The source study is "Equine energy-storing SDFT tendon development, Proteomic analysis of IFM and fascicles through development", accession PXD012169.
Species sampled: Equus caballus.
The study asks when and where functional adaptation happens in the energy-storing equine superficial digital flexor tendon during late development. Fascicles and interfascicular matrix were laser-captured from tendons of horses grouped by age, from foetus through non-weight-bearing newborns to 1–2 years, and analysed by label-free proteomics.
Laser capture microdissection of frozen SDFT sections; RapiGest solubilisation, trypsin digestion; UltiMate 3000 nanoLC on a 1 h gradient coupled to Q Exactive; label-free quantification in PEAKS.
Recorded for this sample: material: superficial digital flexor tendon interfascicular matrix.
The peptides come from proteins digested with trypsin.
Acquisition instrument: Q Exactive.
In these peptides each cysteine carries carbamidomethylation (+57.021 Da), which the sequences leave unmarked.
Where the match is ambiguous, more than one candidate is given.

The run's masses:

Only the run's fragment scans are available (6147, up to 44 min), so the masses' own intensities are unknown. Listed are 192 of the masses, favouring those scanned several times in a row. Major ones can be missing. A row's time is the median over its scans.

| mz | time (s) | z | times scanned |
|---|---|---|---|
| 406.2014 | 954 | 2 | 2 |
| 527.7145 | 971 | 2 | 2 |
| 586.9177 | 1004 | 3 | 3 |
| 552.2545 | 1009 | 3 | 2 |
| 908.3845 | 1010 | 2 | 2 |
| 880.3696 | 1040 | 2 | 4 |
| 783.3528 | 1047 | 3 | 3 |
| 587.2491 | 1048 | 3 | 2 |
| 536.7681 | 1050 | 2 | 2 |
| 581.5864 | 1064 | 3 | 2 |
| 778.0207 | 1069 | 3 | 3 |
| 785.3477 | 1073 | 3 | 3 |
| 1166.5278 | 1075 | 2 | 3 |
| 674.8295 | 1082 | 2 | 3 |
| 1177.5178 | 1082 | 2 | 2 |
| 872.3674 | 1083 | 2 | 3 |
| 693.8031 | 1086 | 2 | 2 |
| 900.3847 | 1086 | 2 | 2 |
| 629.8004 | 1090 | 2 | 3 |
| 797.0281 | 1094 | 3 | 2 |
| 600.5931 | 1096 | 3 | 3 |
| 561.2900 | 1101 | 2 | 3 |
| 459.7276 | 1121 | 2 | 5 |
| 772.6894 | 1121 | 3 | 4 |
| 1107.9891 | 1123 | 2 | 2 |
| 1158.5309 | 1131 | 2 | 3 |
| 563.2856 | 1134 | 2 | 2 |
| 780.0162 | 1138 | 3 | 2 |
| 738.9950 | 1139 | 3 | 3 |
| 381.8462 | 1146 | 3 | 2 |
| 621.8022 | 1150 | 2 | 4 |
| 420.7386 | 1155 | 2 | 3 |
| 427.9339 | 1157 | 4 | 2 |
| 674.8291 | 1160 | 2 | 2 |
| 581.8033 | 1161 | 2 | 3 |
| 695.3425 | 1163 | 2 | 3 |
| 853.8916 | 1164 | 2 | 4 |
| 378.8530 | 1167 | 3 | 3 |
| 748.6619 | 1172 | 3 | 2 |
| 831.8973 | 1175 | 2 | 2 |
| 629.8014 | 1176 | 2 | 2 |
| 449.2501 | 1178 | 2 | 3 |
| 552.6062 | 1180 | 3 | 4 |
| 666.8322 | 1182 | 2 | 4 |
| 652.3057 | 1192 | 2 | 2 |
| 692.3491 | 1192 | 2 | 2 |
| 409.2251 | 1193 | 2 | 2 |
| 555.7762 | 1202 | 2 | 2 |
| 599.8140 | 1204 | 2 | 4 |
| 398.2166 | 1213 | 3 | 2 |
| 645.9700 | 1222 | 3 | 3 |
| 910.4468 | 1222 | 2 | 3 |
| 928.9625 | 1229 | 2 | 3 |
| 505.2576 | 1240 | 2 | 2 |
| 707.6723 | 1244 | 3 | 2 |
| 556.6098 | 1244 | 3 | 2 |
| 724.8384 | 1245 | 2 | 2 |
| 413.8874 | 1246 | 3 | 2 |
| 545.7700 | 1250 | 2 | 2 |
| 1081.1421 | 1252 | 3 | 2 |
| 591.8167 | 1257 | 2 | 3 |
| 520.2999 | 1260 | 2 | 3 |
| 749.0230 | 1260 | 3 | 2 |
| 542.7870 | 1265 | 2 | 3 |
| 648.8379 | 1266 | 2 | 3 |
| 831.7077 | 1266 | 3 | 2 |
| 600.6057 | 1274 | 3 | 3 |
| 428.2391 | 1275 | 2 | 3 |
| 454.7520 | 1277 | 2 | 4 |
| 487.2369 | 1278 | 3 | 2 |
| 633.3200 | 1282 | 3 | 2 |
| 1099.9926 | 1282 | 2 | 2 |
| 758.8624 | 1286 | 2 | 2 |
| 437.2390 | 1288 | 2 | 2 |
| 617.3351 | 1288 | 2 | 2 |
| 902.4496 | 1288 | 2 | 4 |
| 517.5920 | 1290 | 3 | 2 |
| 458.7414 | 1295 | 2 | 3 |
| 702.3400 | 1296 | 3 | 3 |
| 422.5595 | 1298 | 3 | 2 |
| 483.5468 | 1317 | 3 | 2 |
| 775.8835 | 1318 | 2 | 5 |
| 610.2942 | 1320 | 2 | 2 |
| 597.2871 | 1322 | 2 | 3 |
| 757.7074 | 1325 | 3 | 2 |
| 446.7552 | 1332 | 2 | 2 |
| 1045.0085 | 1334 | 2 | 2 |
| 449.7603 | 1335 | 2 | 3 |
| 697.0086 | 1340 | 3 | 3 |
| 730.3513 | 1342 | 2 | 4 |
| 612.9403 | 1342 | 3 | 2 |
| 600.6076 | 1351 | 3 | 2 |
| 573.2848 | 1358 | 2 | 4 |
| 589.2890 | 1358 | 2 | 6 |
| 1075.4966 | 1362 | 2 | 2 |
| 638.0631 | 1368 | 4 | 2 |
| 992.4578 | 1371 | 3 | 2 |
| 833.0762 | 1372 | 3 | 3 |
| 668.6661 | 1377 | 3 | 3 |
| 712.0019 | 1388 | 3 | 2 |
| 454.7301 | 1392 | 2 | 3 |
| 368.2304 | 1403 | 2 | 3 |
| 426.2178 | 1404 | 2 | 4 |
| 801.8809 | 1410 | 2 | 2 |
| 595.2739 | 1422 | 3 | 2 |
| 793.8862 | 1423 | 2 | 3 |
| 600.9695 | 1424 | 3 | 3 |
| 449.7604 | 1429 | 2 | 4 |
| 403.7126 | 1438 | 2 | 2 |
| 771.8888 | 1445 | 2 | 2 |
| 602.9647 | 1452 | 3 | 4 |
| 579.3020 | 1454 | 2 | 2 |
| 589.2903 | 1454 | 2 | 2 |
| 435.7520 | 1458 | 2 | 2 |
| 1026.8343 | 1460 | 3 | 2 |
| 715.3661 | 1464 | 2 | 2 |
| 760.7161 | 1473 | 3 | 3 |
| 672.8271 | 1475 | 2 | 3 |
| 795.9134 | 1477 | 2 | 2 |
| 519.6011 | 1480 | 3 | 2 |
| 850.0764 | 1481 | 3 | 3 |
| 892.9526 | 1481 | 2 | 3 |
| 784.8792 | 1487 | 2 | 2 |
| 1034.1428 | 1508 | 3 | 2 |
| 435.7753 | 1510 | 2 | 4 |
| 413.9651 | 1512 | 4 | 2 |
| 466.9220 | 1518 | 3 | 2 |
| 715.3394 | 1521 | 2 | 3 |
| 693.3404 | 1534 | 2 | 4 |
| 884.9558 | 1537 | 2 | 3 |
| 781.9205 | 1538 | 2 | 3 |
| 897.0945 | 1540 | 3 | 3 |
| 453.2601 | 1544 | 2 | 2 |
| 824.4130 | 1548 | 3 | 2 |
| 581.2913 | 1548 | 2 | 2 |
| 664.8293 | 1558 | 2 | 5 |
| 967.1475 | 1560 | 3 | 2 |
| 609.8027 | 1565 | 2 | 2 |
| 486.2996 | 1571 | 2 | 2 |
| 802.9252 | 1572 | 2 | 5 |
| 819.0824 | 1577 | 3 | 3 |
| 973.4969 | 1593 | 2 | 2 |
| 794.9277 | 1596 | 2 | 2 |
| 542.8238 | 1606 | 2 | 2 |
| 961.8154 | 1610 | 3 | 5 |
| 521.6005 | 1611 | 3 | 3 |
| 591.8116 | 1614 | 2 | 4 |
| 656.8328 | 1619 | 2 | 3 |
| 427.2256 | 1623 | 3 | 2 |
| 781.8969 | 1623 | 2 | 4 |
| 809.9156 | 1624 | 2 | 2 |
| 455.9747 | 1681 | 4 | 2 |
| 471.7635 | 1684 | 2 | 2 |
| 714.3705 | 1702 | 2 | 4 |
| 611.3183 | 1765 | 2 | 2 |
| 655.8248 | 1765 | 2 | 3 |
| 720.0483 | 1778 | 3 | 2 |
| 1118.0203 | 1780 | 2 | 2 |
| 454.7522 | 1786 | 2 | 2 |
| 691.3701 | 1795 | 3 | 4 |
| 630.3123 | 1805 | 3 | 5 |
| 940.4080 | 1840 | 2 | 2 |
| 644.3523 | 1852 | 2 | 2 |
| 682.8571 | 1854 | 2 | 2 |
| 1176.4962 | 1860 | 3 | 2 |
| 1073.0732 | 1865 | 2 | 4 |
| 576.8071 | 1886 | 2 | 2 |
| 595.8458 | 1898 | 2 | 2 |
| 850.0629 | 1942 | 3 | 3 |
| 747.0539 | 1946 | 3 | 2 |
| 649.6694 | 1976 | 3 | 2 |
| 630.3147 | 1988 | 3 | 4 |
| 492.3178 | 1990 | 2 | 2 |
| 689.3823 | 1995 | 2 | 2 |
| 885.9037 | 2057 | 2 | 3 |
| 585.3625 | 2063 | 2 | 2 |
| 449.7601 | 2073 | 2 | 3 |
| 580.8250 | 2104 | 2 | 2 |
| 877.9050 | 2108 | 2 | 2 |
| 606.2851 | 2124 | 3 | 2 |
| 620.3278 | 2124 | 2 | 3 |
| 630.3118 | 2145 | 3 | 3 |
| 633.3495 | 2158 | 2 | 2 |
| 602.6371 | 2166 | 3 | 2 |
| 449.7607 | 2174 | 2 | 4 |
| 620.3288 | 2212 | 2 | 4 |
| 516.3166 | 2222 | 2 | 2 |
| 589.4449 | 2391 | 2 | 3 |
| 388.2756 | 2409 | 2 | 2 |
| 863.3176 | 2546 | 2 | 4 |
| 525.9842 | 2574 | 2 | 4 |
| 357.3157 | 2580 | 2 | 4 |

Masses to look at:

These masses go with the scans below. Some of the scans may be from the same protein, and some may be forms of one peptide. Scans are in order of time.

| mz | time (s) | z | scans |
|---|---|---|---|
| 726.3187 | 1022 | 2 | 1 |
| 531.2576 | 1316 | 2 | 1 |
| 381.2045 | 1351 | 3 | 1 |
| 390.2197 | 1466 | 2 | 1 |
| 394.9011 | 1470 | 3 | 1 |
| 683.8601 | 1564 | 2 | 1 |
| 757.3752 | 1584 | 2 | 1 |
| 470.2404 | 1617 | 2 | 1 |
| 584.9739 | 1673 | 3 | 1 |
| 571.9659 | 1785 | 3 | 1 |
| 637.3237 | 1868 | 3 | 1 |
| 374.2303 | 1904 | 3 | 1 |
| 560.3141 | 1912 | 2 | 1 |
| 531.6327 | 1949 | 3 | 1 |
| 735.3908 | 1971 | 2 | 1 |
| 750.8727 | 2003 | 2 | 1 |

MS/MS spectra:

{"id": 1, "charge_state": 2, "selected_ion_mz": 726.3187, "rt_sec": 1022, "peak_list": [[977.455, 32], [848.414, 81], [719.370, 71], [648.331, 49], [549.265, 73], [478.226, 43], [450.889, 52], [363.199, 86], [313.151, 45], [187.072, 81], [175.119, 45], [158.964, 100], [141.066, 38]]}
Peak assignments: 175.119 y1 +R, 363.199 y3 +TS, 478.226 y4 +D, 549.265 y5 +A, 648.331 y6 +V, 719.370 y7 +A, 848.414 y8 +E, 977.455 y9 +E, 187.072 b2 +AD
Candidates, best first:
1. ADSSNEEAVADTSR (secure, 99%)

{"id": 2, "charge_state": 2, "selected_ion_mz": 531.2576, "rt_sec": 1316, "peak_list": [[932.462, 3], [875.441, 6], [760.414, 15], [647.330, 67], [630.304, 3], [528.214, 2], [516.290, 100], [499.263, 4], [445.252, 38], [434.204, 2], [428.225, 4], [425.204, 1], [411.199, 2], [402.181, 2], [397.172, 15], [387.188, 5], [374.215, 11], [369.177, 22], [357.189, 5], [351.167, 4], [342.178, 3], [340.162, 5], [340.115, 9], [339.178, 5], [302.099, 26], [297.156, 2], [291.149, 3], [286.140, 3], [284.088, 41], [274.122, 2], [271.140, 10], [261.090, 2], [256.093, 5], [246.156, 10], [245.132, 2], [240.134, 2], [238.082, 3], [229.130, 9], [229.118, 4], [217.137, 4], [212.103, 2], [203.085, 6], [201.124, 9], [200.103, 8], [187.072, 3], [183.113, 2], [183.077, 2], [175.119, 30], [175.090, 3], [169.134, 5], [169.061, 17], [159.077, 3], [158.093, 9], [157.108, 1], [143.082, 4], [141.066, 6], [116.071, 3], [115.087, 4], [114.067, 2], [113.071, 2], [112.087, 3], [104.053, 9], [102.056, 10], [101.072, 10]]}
Peak assignments: 175.119 y1 +R, 246.156 y2 +A, 374.215 y3 +Q, 445.252 y4 +A, 516.290 y5 +A, 647.330 y6 +M, 760.414 y7 +L, 875.441 y8 +D, 932.462 y9 +G, 187.072 b2 +EG, 302.099 b3 +D, 157.108 y1-H2O, 158.093 y1-NH3, 229.130 y2-NH3, 357.189 y3-NH3, 428.225 y4-NH3, 499.263 y5-NH3, 630.304 y6-NH3, 169.061 b2-H2O, 284.088 b3-H2O, 397.172 b4-H2O, 528.214 b5-H2O, 102.056 a1, 159.077 a2, 115.087 int AA-CO, 143.082 int AA, 175.090 int MA-CO, 200.103 int AQ, 201.124 int DL-CO, 203.085 int MA, 217.137 int LM-CO, 229.118 int DL, 245.132 int LM, 271.140 int AAQ, 274.122 int MAA, 286.140 int GDL, 342.178 int AAQA, 402.181 int MAAQ, 101.072 imm Q, 104.053 imm M, 112.087 imm R-NH3
Candidates, best first:
1. EGDLMAAQAR (secure, 99%)

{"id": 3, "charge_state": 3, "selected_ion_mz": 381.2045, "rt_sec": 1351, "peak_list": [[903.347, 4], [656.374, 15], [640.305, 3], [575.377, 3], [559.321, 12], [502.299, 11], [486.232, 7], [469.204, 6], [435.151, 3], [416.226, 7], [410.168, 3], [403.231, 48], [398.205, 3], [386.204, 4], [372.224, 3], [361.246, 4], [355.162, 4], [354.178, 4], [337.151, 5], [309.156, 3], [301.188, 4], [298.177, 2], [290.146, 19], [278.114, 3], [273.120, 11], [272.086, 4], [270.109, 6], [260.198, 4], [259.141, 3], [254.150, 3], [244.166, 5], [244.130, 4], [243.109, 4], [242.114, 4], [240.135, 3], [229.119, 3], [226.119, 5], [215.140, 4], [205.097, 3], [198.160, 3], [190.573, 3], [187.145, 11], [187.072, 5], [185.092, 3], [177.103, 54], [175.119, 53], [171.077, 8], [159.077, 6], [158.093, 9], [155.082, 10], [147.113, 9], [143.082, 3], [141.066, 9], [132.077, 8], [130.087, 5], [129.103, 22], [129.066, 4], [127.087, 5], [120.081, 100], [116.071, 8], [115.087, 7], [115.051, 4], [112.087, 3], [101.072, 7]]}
Peak assignments: 175.119 y1 +R, 290.146 y2 +D, 403.231 y3 +L, 502.299 y4 +V, 559.321 y5 +G, 656.374 y6 +P, 386.204 y7 2+ +D, 243.109 b2 +NQ, 486.232 b4 +KD, 640.305 b6 +PG, 158.093 y1-NH3, 273.120 y2-NH3, 354.178 b3-NH3, 177.103 b3-H2O 2+, 469.204 b4-NH3, 127.087 int PG-CO, 155.082 int PG, 229.119 int LD, 244.130 int KD, 254.150 int PGV, 270.109 int DPG, 398.205 int KDPG, 101.072 imm Q, 112.087 imm R-NH3
Candidates, best first:
1. NQKDPGVLDR (secure, 99%)

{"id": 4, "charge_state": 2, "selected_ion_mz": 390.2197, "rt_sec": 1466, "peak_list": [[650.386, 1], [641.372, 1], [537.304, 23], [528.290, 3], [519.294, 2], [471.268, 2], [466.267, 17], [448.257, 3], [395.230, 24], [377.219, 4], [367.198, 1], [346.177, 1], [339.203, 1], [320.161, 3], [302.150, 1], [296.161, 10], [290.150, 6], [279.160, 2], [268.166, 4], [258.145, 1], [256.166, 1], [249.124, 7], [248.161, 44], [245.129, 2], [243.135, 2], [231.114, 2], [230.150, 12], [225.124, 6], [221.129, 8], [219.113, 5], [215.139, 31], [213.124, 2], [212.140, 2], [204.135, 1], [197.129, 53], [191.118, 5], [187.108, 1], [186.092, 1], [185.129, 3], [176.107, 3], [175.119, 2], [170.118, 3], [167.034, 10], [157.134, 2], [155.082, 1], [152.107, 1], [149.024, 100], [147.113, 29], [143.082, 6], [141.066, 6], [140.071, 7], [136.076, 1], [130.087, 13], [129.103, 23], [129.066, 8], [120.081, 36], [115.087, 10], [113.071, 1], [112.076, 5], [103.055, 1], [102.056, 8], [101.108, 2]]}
Peak assignments: 147.113 y1 +K, 248.161 y2 +T, 395.230 y3 +F, 466.267 y4 +A, 537.304 y5 +A, 650.386 y6 +L, 243.135 b2 +EL, 129.103 y1-H2O, 130.087 y1-NH3, 230.150 y2-H2O, 377.219 y3-H2O, 448.257 y4-H2O, 519.294 y5-H2O, 225.124 b2-H2O, 296.161 b3-H2O, 367.198 b4-H2O, 102.056 a1, 215.139 a2, 115.087 int AA-CO, 143.082 int AA, 157.134 int LA-CO, 185.129 int LA, 191.118 int AF-CO, 219.113 int AF, 221.129 int FT-CO, 231.114 int FT-H2O, 249.124 int FT, 256.166 int LAA, 290.150 int AAF, 302.150 int AFT-H2O, 320.161 int AFT, 101.108 imm K, 120.081 imm F
Candidates, best first:
1. ELAAFTK (secure, 99%)

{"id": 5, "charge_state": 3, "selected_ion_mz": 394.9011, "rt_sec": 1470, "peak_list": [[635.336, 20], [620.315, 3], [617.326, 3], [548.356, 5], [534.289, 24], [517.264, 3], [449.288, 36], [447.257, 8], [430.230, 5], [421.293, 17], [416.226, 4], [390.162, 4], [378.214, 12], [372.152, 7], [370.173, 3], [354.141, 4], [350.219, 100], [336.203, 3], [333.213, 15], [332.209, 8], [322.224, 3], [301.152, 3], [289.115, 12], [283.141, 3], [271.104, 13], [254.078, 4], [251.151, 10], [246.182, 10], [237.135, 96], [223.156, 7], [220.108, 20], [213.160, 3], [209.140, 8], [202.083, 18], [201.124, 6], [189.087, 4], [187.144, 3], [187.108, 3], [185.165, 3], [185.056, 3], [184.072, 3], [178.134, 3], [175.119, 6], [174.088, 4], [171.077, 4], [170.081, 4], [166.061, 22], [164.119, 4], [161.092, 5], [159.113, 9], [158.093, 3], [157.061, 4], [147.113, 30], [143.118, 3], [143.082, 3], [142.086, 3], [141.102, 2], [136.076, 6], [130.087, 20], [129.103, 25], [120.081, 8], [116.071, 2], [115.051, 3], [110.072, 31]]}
Peak assignments: 147.113 y1 +K, 246.182 y2 +V, 333.213 y3 +S, 447.257 y4 +N, 534.289 y5 +S, 635.336 y6 +T, 237.135 b2 +VH, 350.219 b3 +I, 449.288 b4 +V, 548.356 b5 +V, 129.103 y1-H2O, 130.087 y1-NH3, 430.230 y4-NH3, 517.264 y5-NH3, 617.326 y6-H2O, 332.209 b3-H2O, 209.140 a2, 322.224 a3, 421.293 a4, 159.113 int SV-CO, 161.092 int TS-CO, 171.077 int TS-H2O, 174.088 int SN-CO, 184.072 int SN-H2O, 185.165 int IV-CO, 187.108 int SV, 189.087 int TS, 201.124 int VT, 202.083 int SN, 213.160 int IV, 223.156 int HI-CO, 251.151 int HI, 271.104 int SNS-H2O, 283.141 int NSV-H2O, 289.115 int SNS, 301.152 int NSV, 390.162 int TSNS, 110.072 imm H
Candidates, best first:
1. VHIVVTSNSVK (secure, 99%)

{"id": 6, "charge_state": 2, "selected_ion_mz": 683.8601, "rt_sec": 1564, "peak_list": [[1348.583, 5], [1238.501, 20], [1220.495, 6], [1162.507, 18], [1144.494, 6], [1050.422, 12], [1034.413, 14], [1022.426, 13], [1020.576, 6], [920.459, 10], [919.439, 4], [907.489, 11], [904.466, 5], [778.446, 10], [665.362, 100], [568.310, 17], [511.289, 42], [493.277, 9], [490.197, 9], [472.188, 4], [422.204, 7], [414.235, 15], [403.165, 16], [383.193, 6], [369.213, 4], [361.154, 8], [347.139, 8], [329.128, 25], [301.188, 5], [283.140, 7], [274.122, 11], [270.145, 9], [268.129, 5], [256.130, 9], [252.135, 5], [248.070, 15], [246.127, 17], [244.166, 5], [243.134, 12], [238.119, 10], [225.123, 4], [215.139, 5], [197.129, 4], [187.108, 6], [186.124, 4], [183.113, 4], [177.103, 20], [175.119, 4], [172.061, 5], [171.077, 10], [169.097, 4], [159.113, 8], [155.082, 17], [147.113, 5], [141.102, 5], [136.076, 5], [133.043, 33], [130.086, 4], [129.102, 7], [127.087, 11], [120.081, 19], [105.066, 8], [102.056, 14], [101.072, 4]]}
Peak assignments: 147.113 y1 +K, 244.166 y2 +P, 301.188 y3 +G, 414.235 y4 +P[+15.9949], 511.289 y5 +P, 568.310 y6 +G, 665.362 y7 +P, 778.446 y8 +I, 907.489 y9 +E, 1020.576 y10 +L, 187.108 b2 +VS, 347.139 b3 +C, 129.102 y1-H2O, 130.086 y1-NH3, 169.097 b2-H2O, 329.128 b3-H2O, 159.113 a2, 252.135 int PGP, 268.129 int GPP[+15.9949], 361.154 int SCL, 403.165 int CLE, 422.204 int PGPP[+15.9949]G, 490.197 int SCLE, 102.056 imm E, 133.043 imm C(cam)
Candidates, best first:
1. VSCLEIPGPP[+15.9949]GPK (favoured, 75%)
2. none of these (outside chance, 25%)

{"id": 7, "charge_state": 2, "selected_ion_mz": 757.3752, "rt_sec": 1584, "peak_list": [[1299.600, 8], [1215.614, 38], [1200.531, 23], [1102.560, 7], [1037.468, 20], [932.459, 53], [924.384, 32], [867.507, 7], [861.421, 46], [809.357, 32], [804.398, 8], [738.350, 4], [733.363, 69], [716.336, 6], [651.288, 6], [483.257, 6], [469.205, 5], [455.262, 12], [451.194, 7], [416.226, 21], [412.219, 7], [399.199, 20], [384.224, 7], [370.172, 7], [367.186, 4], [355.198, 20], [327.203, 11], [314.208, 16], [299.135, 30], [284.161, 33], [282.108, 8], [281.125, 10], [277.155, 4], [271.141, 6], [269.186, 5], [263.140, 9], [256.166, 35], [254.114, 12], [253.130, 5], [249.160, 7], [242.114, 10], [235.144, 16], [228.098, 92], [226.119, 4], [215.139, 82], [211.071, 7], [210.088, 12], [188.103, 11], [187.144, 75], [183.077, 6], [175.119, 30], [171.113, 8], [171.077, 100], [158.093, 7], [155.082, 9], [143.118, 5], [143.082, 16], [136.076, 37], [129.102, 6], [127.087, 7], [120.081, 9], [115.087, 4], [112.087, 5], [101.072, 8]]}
Peak assignments: 175.119 y1 +R, 651.288 y5, 809.357 y7 +GT, 924.384 y8 +D, 1037.468 y9 +L, 1200.531 y10 +Y, 1299.600 y11 +V, 215.139 b2 +TL, 314.208 b3 +V, 158.093 y1-NH3, 187.144 a2, 101.072 imm Q, 112.087 imm R-NH3, 136.076 imm Y
Candidates, best first:
1. TLVYLDGTTQSCR (secure, 99%)

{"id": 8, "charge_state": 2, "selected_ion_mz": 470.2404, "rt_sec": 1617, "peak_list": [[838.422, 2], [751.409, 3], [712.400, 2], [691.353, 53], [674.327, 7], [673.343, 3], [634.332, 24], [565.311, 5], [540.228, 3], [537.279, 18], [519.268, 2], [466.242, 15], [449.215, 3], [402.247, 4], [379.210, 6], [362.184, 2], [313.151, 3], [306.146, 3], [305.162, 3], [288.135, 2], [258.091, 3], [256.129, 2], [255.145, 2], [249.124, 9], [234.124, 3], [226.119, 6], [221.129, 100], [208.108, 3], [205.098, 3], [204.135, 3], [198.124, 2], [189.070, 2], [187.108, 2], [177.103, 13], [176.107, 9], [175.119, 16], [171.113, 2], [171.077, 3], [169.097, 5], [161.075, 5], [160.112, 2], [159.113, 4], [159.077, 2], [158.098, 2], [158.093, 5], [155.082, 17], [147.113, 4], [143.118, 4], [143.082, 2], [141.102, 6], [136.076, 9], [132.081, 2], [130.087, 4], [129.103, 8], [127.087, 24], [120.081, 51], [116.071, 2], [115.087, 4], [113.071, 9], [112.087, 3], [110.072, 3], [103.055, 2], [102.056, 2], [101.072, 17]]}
Peak assignments: 175.119 y1 +R, 379.210 y3 +GF, 466.242 y4 +S, 537.279 y5 +A, 634.332 y6 +P, 691.353 y7 +G, 838.422 y8 +F, 249.124 b2 +TF, 306.146 b3 +G, 158.093 y1-NH3, 305.162 y2-NH3, 362.184 y3-NH3, 449.215 y4-NH3, 519.268 y5-H2O, 673.343 y7-H2O, 674.327 y7-NH3, 288.135 b3-H2O, 221.129 a2, 127.087 int GP-CO, 141.102 int PA-CO, 155.082 int GP, 159.077 int AS, 169.097 int PA, 177.103 int FG-CO, 205.098 int FG, 226.119 int GPA, 256.129 int PAS, 313.151 int GPAS, 112.087 imm R-NH3, 120.081 imm F
Candidates, best first:
1. TFGPASGFR (secure, 99%)

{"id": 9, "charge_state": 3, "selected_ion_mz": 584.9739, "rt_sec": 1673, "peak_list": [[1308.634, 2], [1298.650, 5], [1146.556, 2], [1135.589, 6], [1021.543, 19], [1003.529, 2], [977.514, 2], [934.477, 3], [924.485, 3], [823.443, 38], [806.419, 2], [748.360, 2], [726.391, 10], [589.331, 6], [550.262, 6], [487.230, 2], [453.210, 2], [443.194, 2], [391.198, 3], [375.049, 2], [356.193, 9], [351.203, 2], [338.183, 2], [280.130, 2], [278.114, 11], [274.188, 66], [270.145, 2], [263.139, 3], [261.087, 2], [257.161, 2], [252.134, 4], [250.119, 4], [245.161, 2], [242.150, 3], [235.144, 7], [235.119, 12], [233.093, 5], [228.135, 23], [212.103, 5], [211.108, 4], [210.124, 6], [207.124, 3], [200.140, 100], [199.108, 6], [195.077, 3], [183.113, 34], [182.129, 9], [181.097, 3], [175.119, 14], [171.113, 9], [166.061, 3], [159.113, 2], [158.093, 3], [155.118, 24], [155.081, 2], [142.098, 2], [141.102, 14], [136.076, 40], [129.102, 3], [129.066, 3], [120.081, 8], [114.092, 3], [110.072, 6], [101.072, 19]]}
Peak assignments: 175.119 y1 +R, 274.188 y2 +V, 589.331 y5 +SLD, 726.391 y6 +H, 823.443 y7 +P, 924.485 y8 +T, 1021.543 y9 +P, 1135.589 y10 +N, 1298.650 y11 +Y, 228.135 b2 +NI, 356.193 b3 +Q, 158.093 y1-NH3, 257.161 y2-NH3, 806.419 y7-NH3, 1003.529 y9-H2O, 210.124 b2-H2O, 211.108 b2-NH3, 338.183 b3-H2O, 200.140 a2, 171.113 int PT-CO, 181.097 int PT-H2O, 199.108 int PT, 207.124 int PH-CO, 212.103 int NP, 235.119 int PH, 235.144 int VY-CO, 242.150 int IQ, 250.119 int YN-CO, 263.139 int VY, 278.114 int YN, 391.198 int QVY, 453.210 int HSLD, 550.262 int PHSLD, 101.072 imm Q, 110.072 imm H, 136.076 imm Y
Candidates, best first:
1. NIQVYNPTPHSLDVR (secure, 99%)

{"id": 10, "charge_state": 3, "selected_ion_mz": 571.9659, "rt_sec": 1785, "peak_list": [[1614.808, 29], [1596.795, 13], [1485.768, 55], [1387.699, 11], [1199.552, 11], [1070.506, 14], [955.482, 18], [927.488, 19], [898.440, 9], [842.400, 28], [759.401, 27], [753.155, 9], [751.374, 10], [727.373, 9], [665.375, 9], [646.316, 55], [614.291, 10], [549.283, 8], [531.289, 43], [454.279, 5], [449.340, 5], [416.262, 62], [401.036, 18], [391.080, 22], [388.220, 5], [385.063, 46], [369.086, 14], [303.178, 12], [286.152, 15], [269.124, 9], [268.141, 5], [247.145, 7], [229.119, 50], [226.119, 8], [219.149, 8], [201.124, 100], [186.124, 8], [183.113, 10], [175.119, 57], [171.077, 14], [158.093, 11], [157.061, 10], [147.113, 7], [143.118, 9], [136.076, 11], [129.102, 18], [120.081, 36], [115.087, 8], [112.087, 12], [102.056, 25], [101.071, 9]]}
Peak assignments: 175.119 y1 +R, 303.178 y2 +Q, 416.262 y3 +L, 531.289 y4 +D, 646.316 y5 +D, 759.401 y6 +L, 1485.768 y12, 1614.808 y13 +E, 229.119 b2 +VE, 842.400 b7, 955.482 b8 +L, 158.093 y1-NH3, 286.152 y2-NH3, 1596.795 y13-H2O, 201.124 a2, 927.488 a8, 101.071 imm Q, 102.056 imm E, 112.087 imm R-NH3
Candidates, best first:
1. VEVERDNLLDDLQR (secure, 99%)

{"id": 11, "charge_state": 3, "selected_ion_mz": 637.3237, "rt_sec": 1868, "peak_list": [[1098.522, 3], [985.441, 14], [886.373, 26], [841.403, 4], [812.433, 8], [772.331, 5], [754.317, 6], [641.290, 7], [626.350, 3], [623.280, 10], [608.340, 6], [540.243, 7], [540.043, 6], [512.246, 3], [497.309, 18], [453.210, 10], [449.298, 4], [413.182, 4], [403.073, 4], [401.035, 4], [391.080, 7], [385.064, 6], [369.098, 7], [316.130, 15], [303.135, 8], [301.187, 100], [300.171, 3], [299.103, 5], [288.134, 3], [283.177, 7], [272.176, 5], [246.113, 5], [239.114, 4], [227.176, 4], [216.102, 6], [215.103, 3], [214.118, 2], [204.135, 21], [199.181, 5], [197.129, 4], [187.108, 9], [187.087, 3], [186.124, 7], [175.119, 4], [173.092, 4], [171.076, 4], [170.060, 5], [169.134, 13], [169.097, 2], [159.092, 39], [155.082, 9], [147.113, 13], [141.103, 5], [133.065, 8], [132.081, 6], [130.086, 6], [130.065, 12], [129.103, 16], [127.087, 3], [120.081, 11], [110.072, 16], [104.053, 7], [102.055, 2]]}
Peak assignments: 147.113 y1 +K, 204.135 y2 +G, 301.187 y3 +P, 497.309 y5 +PV, 626.350 y6 +E, 812.433 y7 +W, 215.103 b2 +DV, 453.210 b4 +TH, 540.243 b5 +S, 641.290 b6 +T, 772.331 b7 +M, 886.373 b8 +N, 985.441 b9 +V, 1098.522 b10 +L, 129.103 y1-H2O, 130.086 y1-NH3, 186.124 y2-H2O, 283.177 y3-H2O, 608.340 y6-H2O, 623.280 b6-H2O, 754.317 b7-H2O, 187.108 a2, 512.246 a5, 127.087 int PG-CO, 155.082 int PG, 169.134 int PV-CO, 197.129 int PV, 214.118 int NV, 239.114 int TH, 272.176 int LW-CO, 288.134 int WE-CO, 300.171 int LW, 316.130 int WE, 413.182 int WEP, 102.055 imm E, 104.053 imm M, 110.072 imm H, 159.092 imm W
Candidates, best first:
1. DVTHSTMNVLWEPVPGK (secure, 99%)

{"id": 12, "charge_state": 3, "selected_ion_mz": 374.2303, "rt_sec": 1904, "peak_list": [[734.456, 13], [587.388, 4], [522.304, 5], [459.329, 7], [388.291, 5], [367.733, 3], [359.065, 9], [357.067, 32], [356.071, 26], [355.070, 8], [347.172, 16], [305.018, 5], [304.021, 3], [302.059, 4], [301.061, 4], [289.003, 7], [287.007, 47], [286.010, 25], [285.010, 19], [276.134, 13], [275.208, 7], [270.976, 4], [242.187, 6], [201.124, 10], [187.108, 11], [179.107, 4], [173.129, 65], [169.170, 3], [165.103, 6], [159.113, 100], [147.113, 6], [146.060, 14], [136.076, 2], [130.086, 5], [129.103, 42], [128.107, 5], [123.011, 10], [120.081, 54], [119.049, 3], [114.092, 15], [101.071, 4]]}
Peak assignments: 147.113 y1 +K, 275.208 y2 +K, 388.291 y3 +L, 459.329 y4 +A, 587.388 y5 +Q, 734.456 y6 +F, 367.733 y6 2+, 187.108 b2 +SV, 129.103 y1-H2O, 130.086 y1-NH3, 159.113 a2, 347.172 int FQA, 101.071 imm Q, 120.081 imm F
Candidates, best first:
1. SVSLFQALKK (secure, 99%)

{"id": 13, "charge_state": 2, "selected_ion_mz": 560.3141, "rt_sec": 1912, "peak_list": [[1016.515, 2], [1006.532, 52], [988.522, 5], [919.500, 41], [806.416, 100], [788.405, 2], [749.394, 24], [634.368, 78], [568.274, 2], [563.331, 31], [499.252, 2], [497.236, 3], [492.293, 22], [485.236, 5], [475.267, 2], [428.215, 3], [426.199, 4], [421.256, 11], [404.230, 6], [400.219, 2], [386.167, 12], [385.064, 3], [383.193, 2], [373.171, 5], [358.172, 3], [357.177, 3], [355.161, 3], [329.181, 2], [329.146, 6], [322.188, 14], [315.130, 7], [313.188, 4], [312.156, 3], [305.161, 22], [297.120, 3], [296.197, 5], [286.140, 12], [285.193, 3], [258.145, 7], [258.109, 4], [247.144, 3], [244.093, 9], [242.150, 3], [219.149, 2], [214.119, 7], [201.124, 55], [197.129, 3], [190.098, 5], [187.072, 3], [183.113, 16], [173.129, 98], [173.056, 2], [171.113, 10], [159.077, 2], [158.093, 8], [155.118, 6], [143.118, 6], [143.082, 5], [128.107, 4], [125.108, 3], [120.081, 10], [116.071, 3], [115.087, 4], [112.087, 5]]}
Peak assignments: 322.188 y2 +FR, 421.256 y3 +V, 492.293 y4 +A, 563.331 y5 +A, 634.368 y6 +A, 749.394 y7 +D, 806.416 y8 +G, 919.500 y9 +L, 1006.532 y10 +S, 201.124 b2 +IS, 158.093 y1-NH3, 305.161 y2-NH3, 404.230 y3-NH3, 475.267 y4-NH3, 788.405 y8-H2O, 988.522 y10-H2O, 183.113 b2-H2O, 296.197 b3-H2O, 173.129 a2, 115.087 int AA-CO, 143.082 int AA, 143.118 int LG-CO, 159.077 int DA-CO, 171.113 int LG, 173.056 int GD, 187.072 int DA, 214.119 int AAA, 219.149 int VF-CO, 242.150 int AAV, 244.093 int GDA, 247.144 int VF, 258.109 int DAA, 258.145 int SLG, 286.140 int LGD, 313.188 int AAAV, 315.130 int GDAA, 329.146 int DAAA, 357.177 int LGDA, 373.171 int SLGD, 112.087 imm R-NH3, 120.081 imm F
Candidates, best first:
1. ISLGDAAAVFR (secure, 99%)

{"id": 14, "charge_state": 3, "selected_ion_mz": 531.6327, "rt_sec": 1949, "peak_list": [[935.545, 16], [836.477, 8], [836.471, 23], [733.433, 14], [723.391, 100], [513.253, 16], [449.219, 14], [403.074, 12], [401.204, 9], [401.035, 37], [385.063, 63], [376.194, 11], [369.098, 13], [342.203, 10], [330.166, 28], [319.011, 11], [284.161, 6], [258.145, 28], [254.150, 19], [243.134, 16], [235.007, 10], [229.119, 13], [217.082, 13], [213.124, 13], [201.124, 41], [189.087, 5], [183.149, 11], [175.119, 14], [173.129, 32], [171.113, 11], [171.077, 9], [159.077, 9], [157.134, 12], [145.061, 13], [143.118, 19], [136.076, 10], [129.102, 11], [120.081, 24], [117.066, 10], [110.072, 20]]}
Peak assignments: 175.119 y1 +R, 376.194 y3 +NS, 513.253 y4 +H, 723.391 y6 +PL, 836.471 y7 +L, 935.545 y8 +V, 145.061 b2 +SG, 258.145 b3 +L, 117.066 a2, 330.166 int SLE, 342.203 int LEV, 401.204 int ASLE, 110.072 imm H
Candidates, best first:
1. SGLASLEVLPLHNSR (secure, 99%)

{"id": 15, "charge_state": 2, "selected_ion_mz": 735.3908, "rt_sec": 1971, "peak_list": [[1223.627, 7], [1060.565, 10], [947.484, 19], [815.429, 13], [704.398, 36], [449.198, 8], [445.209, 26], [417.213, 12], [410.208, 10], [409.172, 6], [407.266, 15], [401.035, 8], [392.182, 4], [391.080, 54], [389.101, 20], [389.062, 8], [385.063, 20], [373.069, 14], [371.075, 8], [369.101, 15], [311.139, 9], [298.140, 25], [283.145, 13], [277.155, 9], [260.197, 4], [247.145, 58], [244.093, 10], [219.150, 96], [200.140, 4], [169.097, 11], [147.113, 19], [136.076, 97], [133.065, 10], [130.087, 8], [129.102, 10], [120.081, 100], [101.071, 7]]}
Peak assignments: 147.113 y1 +K, 260.197 y2 +I, 407.266 y3 +F, 704.398 y6 +PAE, 947.484 y8 +DQ, 1060.565 y9 +I, 1223.627 y10 +Y, 247.145 b2 +VF, 410.208 b3 +Y, 129.102 y1-H2O, 130.087 y1-NH3, 815.429 y7-NH3, 219.150 a2, 169.097 int PA, 244.093 int DQ, 277.155 int YI, 283.145 int FY-CO, 298.140 int PAE, 311.139 int FY, 392.182 int YID, 445.209 int PAEF, 101.071 imm Q, 120.081 imm F, 136.076 imm Y
Candidates, best first:
1. VFYIDQPAEFIK (secure, 99%)

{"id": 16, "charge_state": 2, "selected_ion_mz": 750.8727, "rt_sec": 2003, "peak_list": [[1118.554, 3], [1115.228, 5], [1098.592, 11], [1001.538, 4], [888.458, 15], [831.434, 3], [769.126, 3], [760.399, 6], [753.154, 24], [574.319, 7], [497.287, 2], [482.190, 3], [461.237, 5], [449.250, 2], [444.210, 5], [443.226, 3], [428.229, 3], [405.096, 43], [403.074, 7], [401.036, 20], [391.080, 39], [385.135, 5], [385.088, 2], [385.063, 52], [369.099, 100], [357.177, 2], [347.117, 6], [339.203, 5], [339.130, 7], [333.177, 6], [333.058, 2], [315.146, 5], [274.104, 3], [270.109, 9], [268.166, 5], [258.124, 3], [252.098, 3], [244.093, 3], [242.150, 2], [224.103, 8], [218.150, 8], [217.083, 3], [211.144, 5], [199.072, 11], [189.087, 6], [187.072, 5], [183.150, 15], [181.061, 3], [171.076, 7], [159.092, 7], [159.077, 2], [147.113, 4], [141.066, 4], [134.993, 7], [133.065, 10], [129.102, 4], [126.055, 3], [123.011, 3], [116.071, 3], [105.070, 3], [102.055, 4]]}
Peak assignments: 147.113 y1 +K, 218.150 y2 +A, 333.177 y3 +D, 461.237 y4 +Q, 574.319 y5 +L, 760.399 y6 +W, 831.434 y7 +A, 888.458 y8 +G, 1001.538 y9 +L, 1098.592 y10 +P, 217.083 b2 +ES, 129.102 y1-H2O, 443.226 y4-H2O, 444.210 y4-NH3, 199.072 b2-H2O, 270.109 b3-H2O, 385.135 b4-H2O, 482.190 b5-H2O, 102.055 a1, 189.087 a2, 242.150 int LGA, 268.166 int PLG, 274.104 int SAD, 315.146 int GAW, 339.203 int PLGA, 357.177 int LQD, 428.229 int WLQ, 159.092 imm W
Candidates, best first:
1. ESADPLGAWLQDAK (secure, 99%)

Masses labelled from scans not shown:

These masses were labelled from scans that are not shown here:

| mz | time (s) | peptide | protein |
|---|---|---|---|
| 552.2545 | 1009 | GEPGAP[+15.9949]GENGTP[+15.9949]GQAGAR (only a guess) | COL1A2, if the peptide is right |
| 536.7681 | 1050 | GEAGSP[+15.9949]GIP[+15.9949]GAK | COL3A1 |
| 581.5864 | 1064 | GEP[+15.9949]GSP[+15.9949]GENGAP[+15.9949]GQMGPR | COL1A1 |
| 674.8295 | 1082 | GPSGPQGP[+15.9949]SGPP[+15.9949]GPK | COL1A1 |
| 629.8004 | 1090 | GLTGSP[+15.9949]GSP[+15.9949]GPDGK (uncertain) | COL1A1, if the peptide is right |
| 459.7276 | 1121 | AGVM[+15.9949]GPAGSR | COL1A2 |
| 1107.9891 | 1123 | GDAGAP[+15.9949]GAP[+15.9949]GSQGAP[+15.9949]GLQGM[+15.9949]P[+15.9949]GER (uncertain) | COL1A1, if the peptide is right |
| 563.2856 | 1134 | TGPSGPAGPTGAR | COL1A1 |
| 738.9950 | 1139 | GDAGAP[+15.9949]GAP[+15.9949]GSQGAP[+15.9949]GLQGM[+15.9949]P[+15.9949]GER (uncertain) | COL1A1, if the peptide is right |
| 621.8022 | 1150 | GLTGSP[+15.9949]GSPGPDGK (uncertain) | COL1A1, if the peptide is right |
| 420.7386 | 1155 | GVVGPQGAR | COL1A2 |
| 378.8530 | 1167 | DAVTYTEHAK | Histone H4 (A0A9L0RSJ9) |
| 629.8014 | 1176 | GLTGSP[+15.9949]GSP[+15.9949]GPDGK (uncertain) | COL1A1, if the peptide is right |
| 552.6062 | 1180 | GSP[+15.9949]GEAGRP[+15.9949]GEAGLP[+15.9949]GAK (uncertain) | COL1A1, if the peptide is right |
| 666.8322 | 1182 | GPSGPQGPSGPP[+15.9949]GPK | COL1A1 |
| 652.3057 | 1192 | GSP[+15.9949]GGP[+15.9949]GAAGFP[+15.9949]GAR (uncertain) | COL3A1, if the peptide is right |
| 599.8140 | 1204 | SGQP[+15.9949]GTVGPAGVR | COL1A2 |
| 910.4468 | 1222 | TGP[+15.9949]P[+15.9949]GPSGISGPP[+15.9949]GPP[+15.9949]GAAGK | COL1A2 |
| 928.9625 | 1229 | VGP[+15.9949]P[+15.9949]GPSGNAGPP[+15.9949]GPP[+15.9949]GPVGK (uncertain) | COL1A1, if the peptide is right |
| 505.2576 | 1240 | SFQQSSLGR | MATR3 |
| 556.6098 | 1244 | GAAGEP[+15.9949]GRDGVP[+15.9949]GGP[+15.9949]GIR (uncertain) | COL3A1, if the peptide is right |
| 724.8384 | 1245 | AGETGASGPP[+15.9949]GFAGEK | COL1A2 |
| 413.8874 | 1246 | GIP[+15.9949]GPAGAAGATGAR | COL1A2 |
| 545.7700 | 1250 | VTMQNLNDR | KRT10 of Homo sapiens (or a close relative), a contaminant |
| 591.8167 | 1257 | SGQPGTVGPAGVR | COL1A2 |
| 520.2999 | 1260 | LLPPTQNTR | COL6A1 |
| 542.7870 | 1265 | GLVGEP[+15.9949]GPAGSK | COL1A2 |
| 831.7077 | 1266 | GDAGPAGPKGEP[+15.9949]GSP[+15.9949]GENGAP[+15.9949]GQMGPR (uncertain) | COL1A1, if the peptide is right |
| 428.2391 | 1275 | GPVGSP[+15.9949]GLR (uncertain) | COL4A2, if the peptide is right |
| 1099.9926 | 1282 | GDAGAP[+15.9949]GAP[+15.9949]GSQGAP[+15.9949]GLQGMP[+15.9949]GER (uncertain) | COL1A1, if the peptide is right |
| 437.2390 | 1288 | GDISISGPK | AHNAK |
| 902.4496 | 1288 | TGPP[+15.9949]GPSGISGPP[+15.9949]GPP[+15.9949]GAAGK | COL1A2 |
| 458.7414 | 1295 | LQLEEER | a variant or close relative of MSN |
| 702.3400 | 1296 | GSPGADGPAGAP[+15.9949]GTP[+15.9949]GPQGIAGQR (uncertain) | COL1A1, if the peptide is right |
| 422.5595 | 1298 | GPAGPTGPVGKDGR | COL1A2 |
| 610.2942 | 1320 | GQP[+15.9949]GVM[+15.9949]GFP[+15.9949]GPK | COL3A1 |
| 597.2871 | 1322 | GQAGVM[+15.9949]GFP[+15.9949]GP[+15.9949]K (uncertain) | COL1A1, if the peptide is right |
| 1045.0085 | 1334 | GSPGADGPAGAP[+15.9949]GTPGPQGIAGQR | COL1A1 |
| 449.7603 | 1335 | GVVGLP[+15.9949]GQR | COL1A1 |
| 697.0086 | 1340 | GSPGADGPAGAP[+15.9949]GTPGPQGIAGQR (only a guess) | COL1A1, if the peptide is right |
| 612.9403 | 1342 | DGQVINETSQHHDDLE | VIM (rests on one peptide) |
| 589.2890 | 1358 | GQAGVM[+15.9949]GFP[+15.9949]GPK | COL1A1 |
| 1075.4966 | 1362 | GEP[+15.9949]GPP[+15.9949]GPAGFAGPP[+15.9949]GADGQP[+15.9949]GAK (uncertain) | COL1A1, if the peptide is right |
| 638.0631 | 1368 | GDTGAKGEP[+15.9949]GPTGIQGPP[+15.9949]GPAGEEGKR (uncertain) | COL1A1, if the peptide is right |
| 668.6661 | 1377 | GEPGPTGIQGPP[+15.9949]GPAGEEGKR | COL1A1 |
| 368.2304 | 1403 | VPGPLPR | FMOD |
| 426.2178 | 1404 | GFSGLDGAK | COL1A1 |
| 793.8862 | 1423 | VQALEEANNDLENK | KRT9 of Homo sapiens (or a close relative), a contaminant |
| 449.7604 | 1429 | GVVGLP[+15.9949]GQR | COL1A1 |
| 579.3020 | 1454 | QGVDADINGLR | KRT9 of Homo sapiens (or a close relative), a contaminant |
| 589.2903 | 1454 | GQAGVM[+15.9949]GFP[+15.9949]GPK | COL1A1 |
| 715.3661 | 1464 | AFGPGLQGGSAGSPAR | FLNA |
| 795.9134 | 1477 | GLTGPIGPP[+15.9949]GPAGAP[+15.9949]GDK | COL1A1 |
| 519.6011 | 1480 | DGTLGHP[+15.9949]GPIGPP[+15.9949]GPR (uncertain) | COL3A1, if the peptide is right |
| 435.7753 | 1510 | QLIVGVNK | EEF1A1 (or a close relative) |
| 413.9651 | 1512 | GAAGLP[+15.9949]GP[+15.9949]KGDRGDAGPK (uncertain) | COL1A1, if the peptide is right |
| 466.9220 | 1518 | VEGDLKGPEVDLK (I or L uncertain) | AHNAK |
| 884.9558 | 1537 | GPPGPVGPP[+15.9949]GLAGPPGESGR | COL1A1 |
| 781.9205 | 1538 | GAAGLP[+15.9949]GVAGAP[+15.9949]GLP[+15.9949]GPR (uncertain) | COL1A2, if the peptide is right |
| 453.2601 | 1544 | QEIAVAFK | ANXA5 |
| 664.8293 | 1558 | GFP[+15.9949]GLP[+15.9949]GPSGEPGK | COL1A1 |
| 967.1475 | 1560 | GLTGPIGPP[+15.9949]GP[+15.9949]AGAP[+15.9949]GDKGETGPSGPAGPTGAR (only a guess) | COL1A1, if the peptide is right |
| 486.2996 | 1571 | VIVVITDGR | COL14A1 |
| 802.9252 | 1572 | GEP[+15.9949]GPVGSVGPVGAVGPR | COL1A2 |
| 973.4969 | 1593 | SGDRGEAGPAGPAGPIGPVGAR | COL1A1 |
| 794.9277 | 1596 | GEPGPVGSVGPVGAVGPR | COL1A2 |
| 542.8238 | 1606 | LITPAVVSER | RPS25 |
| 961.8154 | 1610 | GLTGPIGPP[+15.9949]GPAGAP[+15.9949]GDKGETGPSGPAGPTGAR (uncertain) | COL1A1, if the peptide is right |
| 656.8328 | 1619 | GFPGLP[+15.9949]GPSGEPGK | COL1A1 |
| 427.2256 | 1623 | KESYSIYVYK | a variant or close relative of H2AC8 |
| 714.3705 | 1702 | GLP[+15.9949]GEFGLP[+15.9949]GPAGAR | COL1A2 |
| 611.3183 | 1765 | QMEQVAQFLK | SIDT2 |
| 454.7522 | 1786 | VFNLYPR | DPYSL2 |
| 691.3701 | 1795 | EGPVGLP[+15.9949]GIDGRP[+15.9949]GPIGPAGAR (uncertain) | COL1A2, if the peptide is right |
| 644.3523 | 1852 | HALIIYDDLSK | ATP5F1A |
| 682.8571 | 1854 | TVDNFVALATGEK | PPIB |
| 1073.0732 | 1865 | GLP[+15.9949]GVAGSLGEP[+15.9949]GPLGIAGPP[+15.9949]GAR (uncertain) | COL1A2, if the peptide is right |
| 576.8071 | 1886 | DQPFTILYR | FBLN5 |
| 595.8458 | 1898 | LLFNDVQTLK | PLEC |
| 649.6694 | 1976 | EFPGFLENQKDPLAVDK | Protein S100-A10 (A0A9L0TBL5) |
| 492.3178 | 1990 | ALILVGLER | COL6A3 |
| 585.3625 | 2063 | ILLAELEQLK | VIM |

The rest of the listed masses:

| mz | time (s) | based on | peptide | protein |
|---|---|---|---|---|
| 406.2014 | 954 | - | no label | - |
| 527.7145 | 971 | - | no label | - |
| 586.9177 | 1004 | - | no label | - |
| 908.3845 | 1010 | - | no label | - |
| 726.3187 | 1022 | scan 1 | ADSSNEEAVADTSR | LAMA4 |
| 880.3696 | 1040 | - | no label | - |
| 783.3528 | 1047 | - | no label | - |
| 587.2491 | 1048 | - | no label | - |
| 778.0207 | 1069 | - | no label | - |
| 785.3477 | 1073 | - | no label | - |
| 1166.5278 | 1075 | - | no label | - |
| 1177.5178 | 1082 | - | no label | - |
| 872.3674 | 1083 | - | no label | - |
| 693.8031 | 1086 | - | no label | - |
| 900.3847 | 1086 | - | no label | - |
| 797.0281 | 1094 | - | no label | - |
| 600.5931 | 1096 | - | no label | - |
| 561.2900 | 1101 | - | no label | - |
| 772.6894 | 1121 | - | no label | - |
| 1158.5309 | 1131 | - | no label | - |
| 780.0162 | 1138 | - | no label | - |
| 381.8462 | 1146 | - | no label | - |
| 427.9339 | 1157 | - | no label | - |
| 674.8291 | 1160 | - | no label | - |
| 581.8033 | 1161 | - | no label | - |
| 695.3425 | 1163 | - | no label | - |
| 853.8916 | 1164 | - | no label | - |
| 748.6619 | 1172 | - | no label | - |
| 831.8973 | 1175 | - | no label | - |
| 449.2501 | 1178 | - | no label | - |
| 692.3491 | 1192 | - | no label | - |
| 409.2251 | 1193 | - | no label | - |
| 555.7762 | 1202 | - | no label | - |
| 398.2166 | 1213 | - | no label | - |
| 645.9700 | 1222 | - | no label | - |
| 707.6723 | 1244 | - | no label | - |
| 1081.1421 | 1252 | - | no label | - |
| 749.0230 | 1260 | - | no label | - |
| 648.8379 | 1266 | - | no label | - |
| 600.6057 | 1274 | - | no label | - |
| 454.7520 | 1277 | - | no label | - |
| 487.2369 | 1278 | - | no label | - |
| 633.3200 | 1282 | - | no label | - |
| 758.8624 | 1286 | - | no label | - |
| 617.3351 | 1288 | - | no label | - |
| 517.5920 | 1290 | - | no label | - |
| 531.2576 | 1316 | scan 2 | EGDLMAAQAR | LMNA |
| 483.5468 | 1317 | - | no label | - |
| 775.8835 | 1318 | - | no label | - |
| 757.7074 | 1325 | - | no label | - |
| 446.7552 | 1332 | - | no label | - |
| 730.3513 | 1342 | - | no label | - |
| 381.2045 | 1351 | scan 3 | NQKDPGVLDR | S100A11 |
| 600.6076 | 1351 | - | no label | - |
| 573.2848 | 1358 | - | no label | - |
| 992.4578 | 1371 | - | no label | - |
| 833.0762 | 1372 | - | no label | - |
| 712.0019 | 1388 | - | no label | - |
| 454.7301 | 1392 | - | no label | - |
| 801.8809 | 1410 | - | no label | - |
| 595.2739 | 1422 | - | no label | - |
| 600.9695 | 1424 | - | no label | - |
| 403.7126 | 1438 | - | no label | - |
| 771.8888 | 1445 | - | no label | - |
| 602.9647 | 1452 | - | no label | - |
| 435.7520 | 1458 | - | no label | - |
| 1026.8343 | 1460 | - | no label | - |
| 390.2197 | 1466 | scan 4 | ELAAFTK | S100A11 |
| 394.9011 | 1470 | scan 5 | VHIVVTSNSVK | COL12A1 |
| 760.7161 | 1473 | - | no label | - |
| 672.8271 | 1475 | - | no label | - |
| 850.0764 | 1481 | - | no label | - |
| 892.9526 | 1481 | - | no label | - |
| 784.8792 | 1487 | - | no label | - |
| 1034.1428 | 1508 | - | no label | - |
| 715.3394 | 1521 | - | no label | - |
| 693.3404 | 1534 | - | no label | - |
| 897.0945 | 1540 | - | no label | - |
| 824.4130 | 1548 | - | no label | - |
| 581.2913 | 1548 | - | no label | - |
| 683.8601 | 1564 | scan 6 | VSCLEIPGPP[+15.9949]GPK (uncertain) | COL6A2, if the peptide is right |
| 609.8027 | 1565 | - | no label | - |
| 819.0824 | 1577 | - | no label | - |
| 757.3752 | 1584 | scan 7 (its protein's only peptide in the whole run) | TLVYLDGTTQSCR | NT5E (rests on one peptide) |
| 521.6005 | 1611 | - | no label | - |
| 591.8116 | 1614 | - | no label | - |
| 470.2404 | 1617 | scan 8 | TFGPASGFR | DES |
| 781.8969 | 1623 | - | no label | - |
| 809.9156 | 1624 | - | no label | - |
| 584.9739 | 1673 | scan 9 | NIQVYNPTPHSLDVR | COL12A1 |
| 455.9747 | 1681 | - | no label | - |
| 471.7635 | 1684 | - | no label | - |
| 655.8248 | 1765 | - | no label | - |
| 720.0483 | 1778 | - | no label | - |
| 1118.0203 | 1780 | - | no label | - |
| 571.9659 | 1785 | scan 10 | VEVERDNLLDDLQR | DES |
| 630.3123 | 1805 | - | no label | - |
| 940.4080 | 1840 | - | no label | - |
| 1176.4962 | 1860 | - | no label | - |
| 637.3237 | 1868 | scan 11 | DVTHSTMNVLWEPVPGK | COL12A1 |
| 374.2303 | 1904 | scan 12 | SVSLFQALKK | PLEC |
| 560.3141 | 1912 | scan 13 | ISLGDAAAVFR | COL6A2 |
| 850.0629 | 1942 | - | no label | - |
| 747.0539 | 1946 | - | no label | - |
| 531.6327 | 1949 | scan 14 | SGLASLEVLPLHNSR | ITIH5 |
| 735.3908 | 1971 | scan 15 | VFYIDQPAEFIK | CDH13 |
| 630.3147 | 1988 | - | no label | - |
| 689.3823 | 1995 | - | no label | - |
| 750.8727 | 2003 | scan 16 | ESADPLGAWLQDAK | PLEC |
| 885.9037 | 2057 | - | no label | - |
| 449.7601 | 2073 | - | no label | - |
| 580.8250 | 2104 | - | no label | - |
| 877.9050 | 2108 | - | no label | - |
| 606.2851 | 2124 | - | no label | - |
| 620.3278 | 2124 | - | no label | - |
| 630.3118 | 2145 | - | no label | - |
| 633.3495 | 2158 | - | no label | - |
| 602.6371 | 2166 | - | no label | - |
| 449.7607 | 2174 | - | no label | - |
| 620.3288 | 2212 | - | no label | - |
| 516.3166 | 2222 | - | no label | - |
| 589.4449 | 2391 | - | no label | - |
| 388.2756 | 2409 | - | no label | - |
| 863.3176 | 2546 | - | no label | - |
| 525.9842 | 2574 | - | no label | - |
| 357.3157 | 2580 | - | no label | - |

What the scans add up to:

- Scans 3 and 4: 2 peptides of Protein S100 (S100A11, F7BND9). These scans cover residues 46-62 of its 105 residues.
- Scans 5, 9 and 11: 3 peptides of Collagen alpha-1(XII) chain (COL12A1, A0A3Q2HPX3). These scans cover residues 1576-1592, 1941-1955 and 2653-2663 of its 3120 residues.
- Scans 8 and 10: 2 peptides of Desmin (DES, A0A3Q2LUC4). These scans cover residues 17-25 and 175-188 of its 469 residues.
- Scans 12 and 16: 2 peptides of Plectin (PLEC, A0A9L0RSR0). These scans cover residues 1444-1457 and 3343-3352 of its 4777 residues.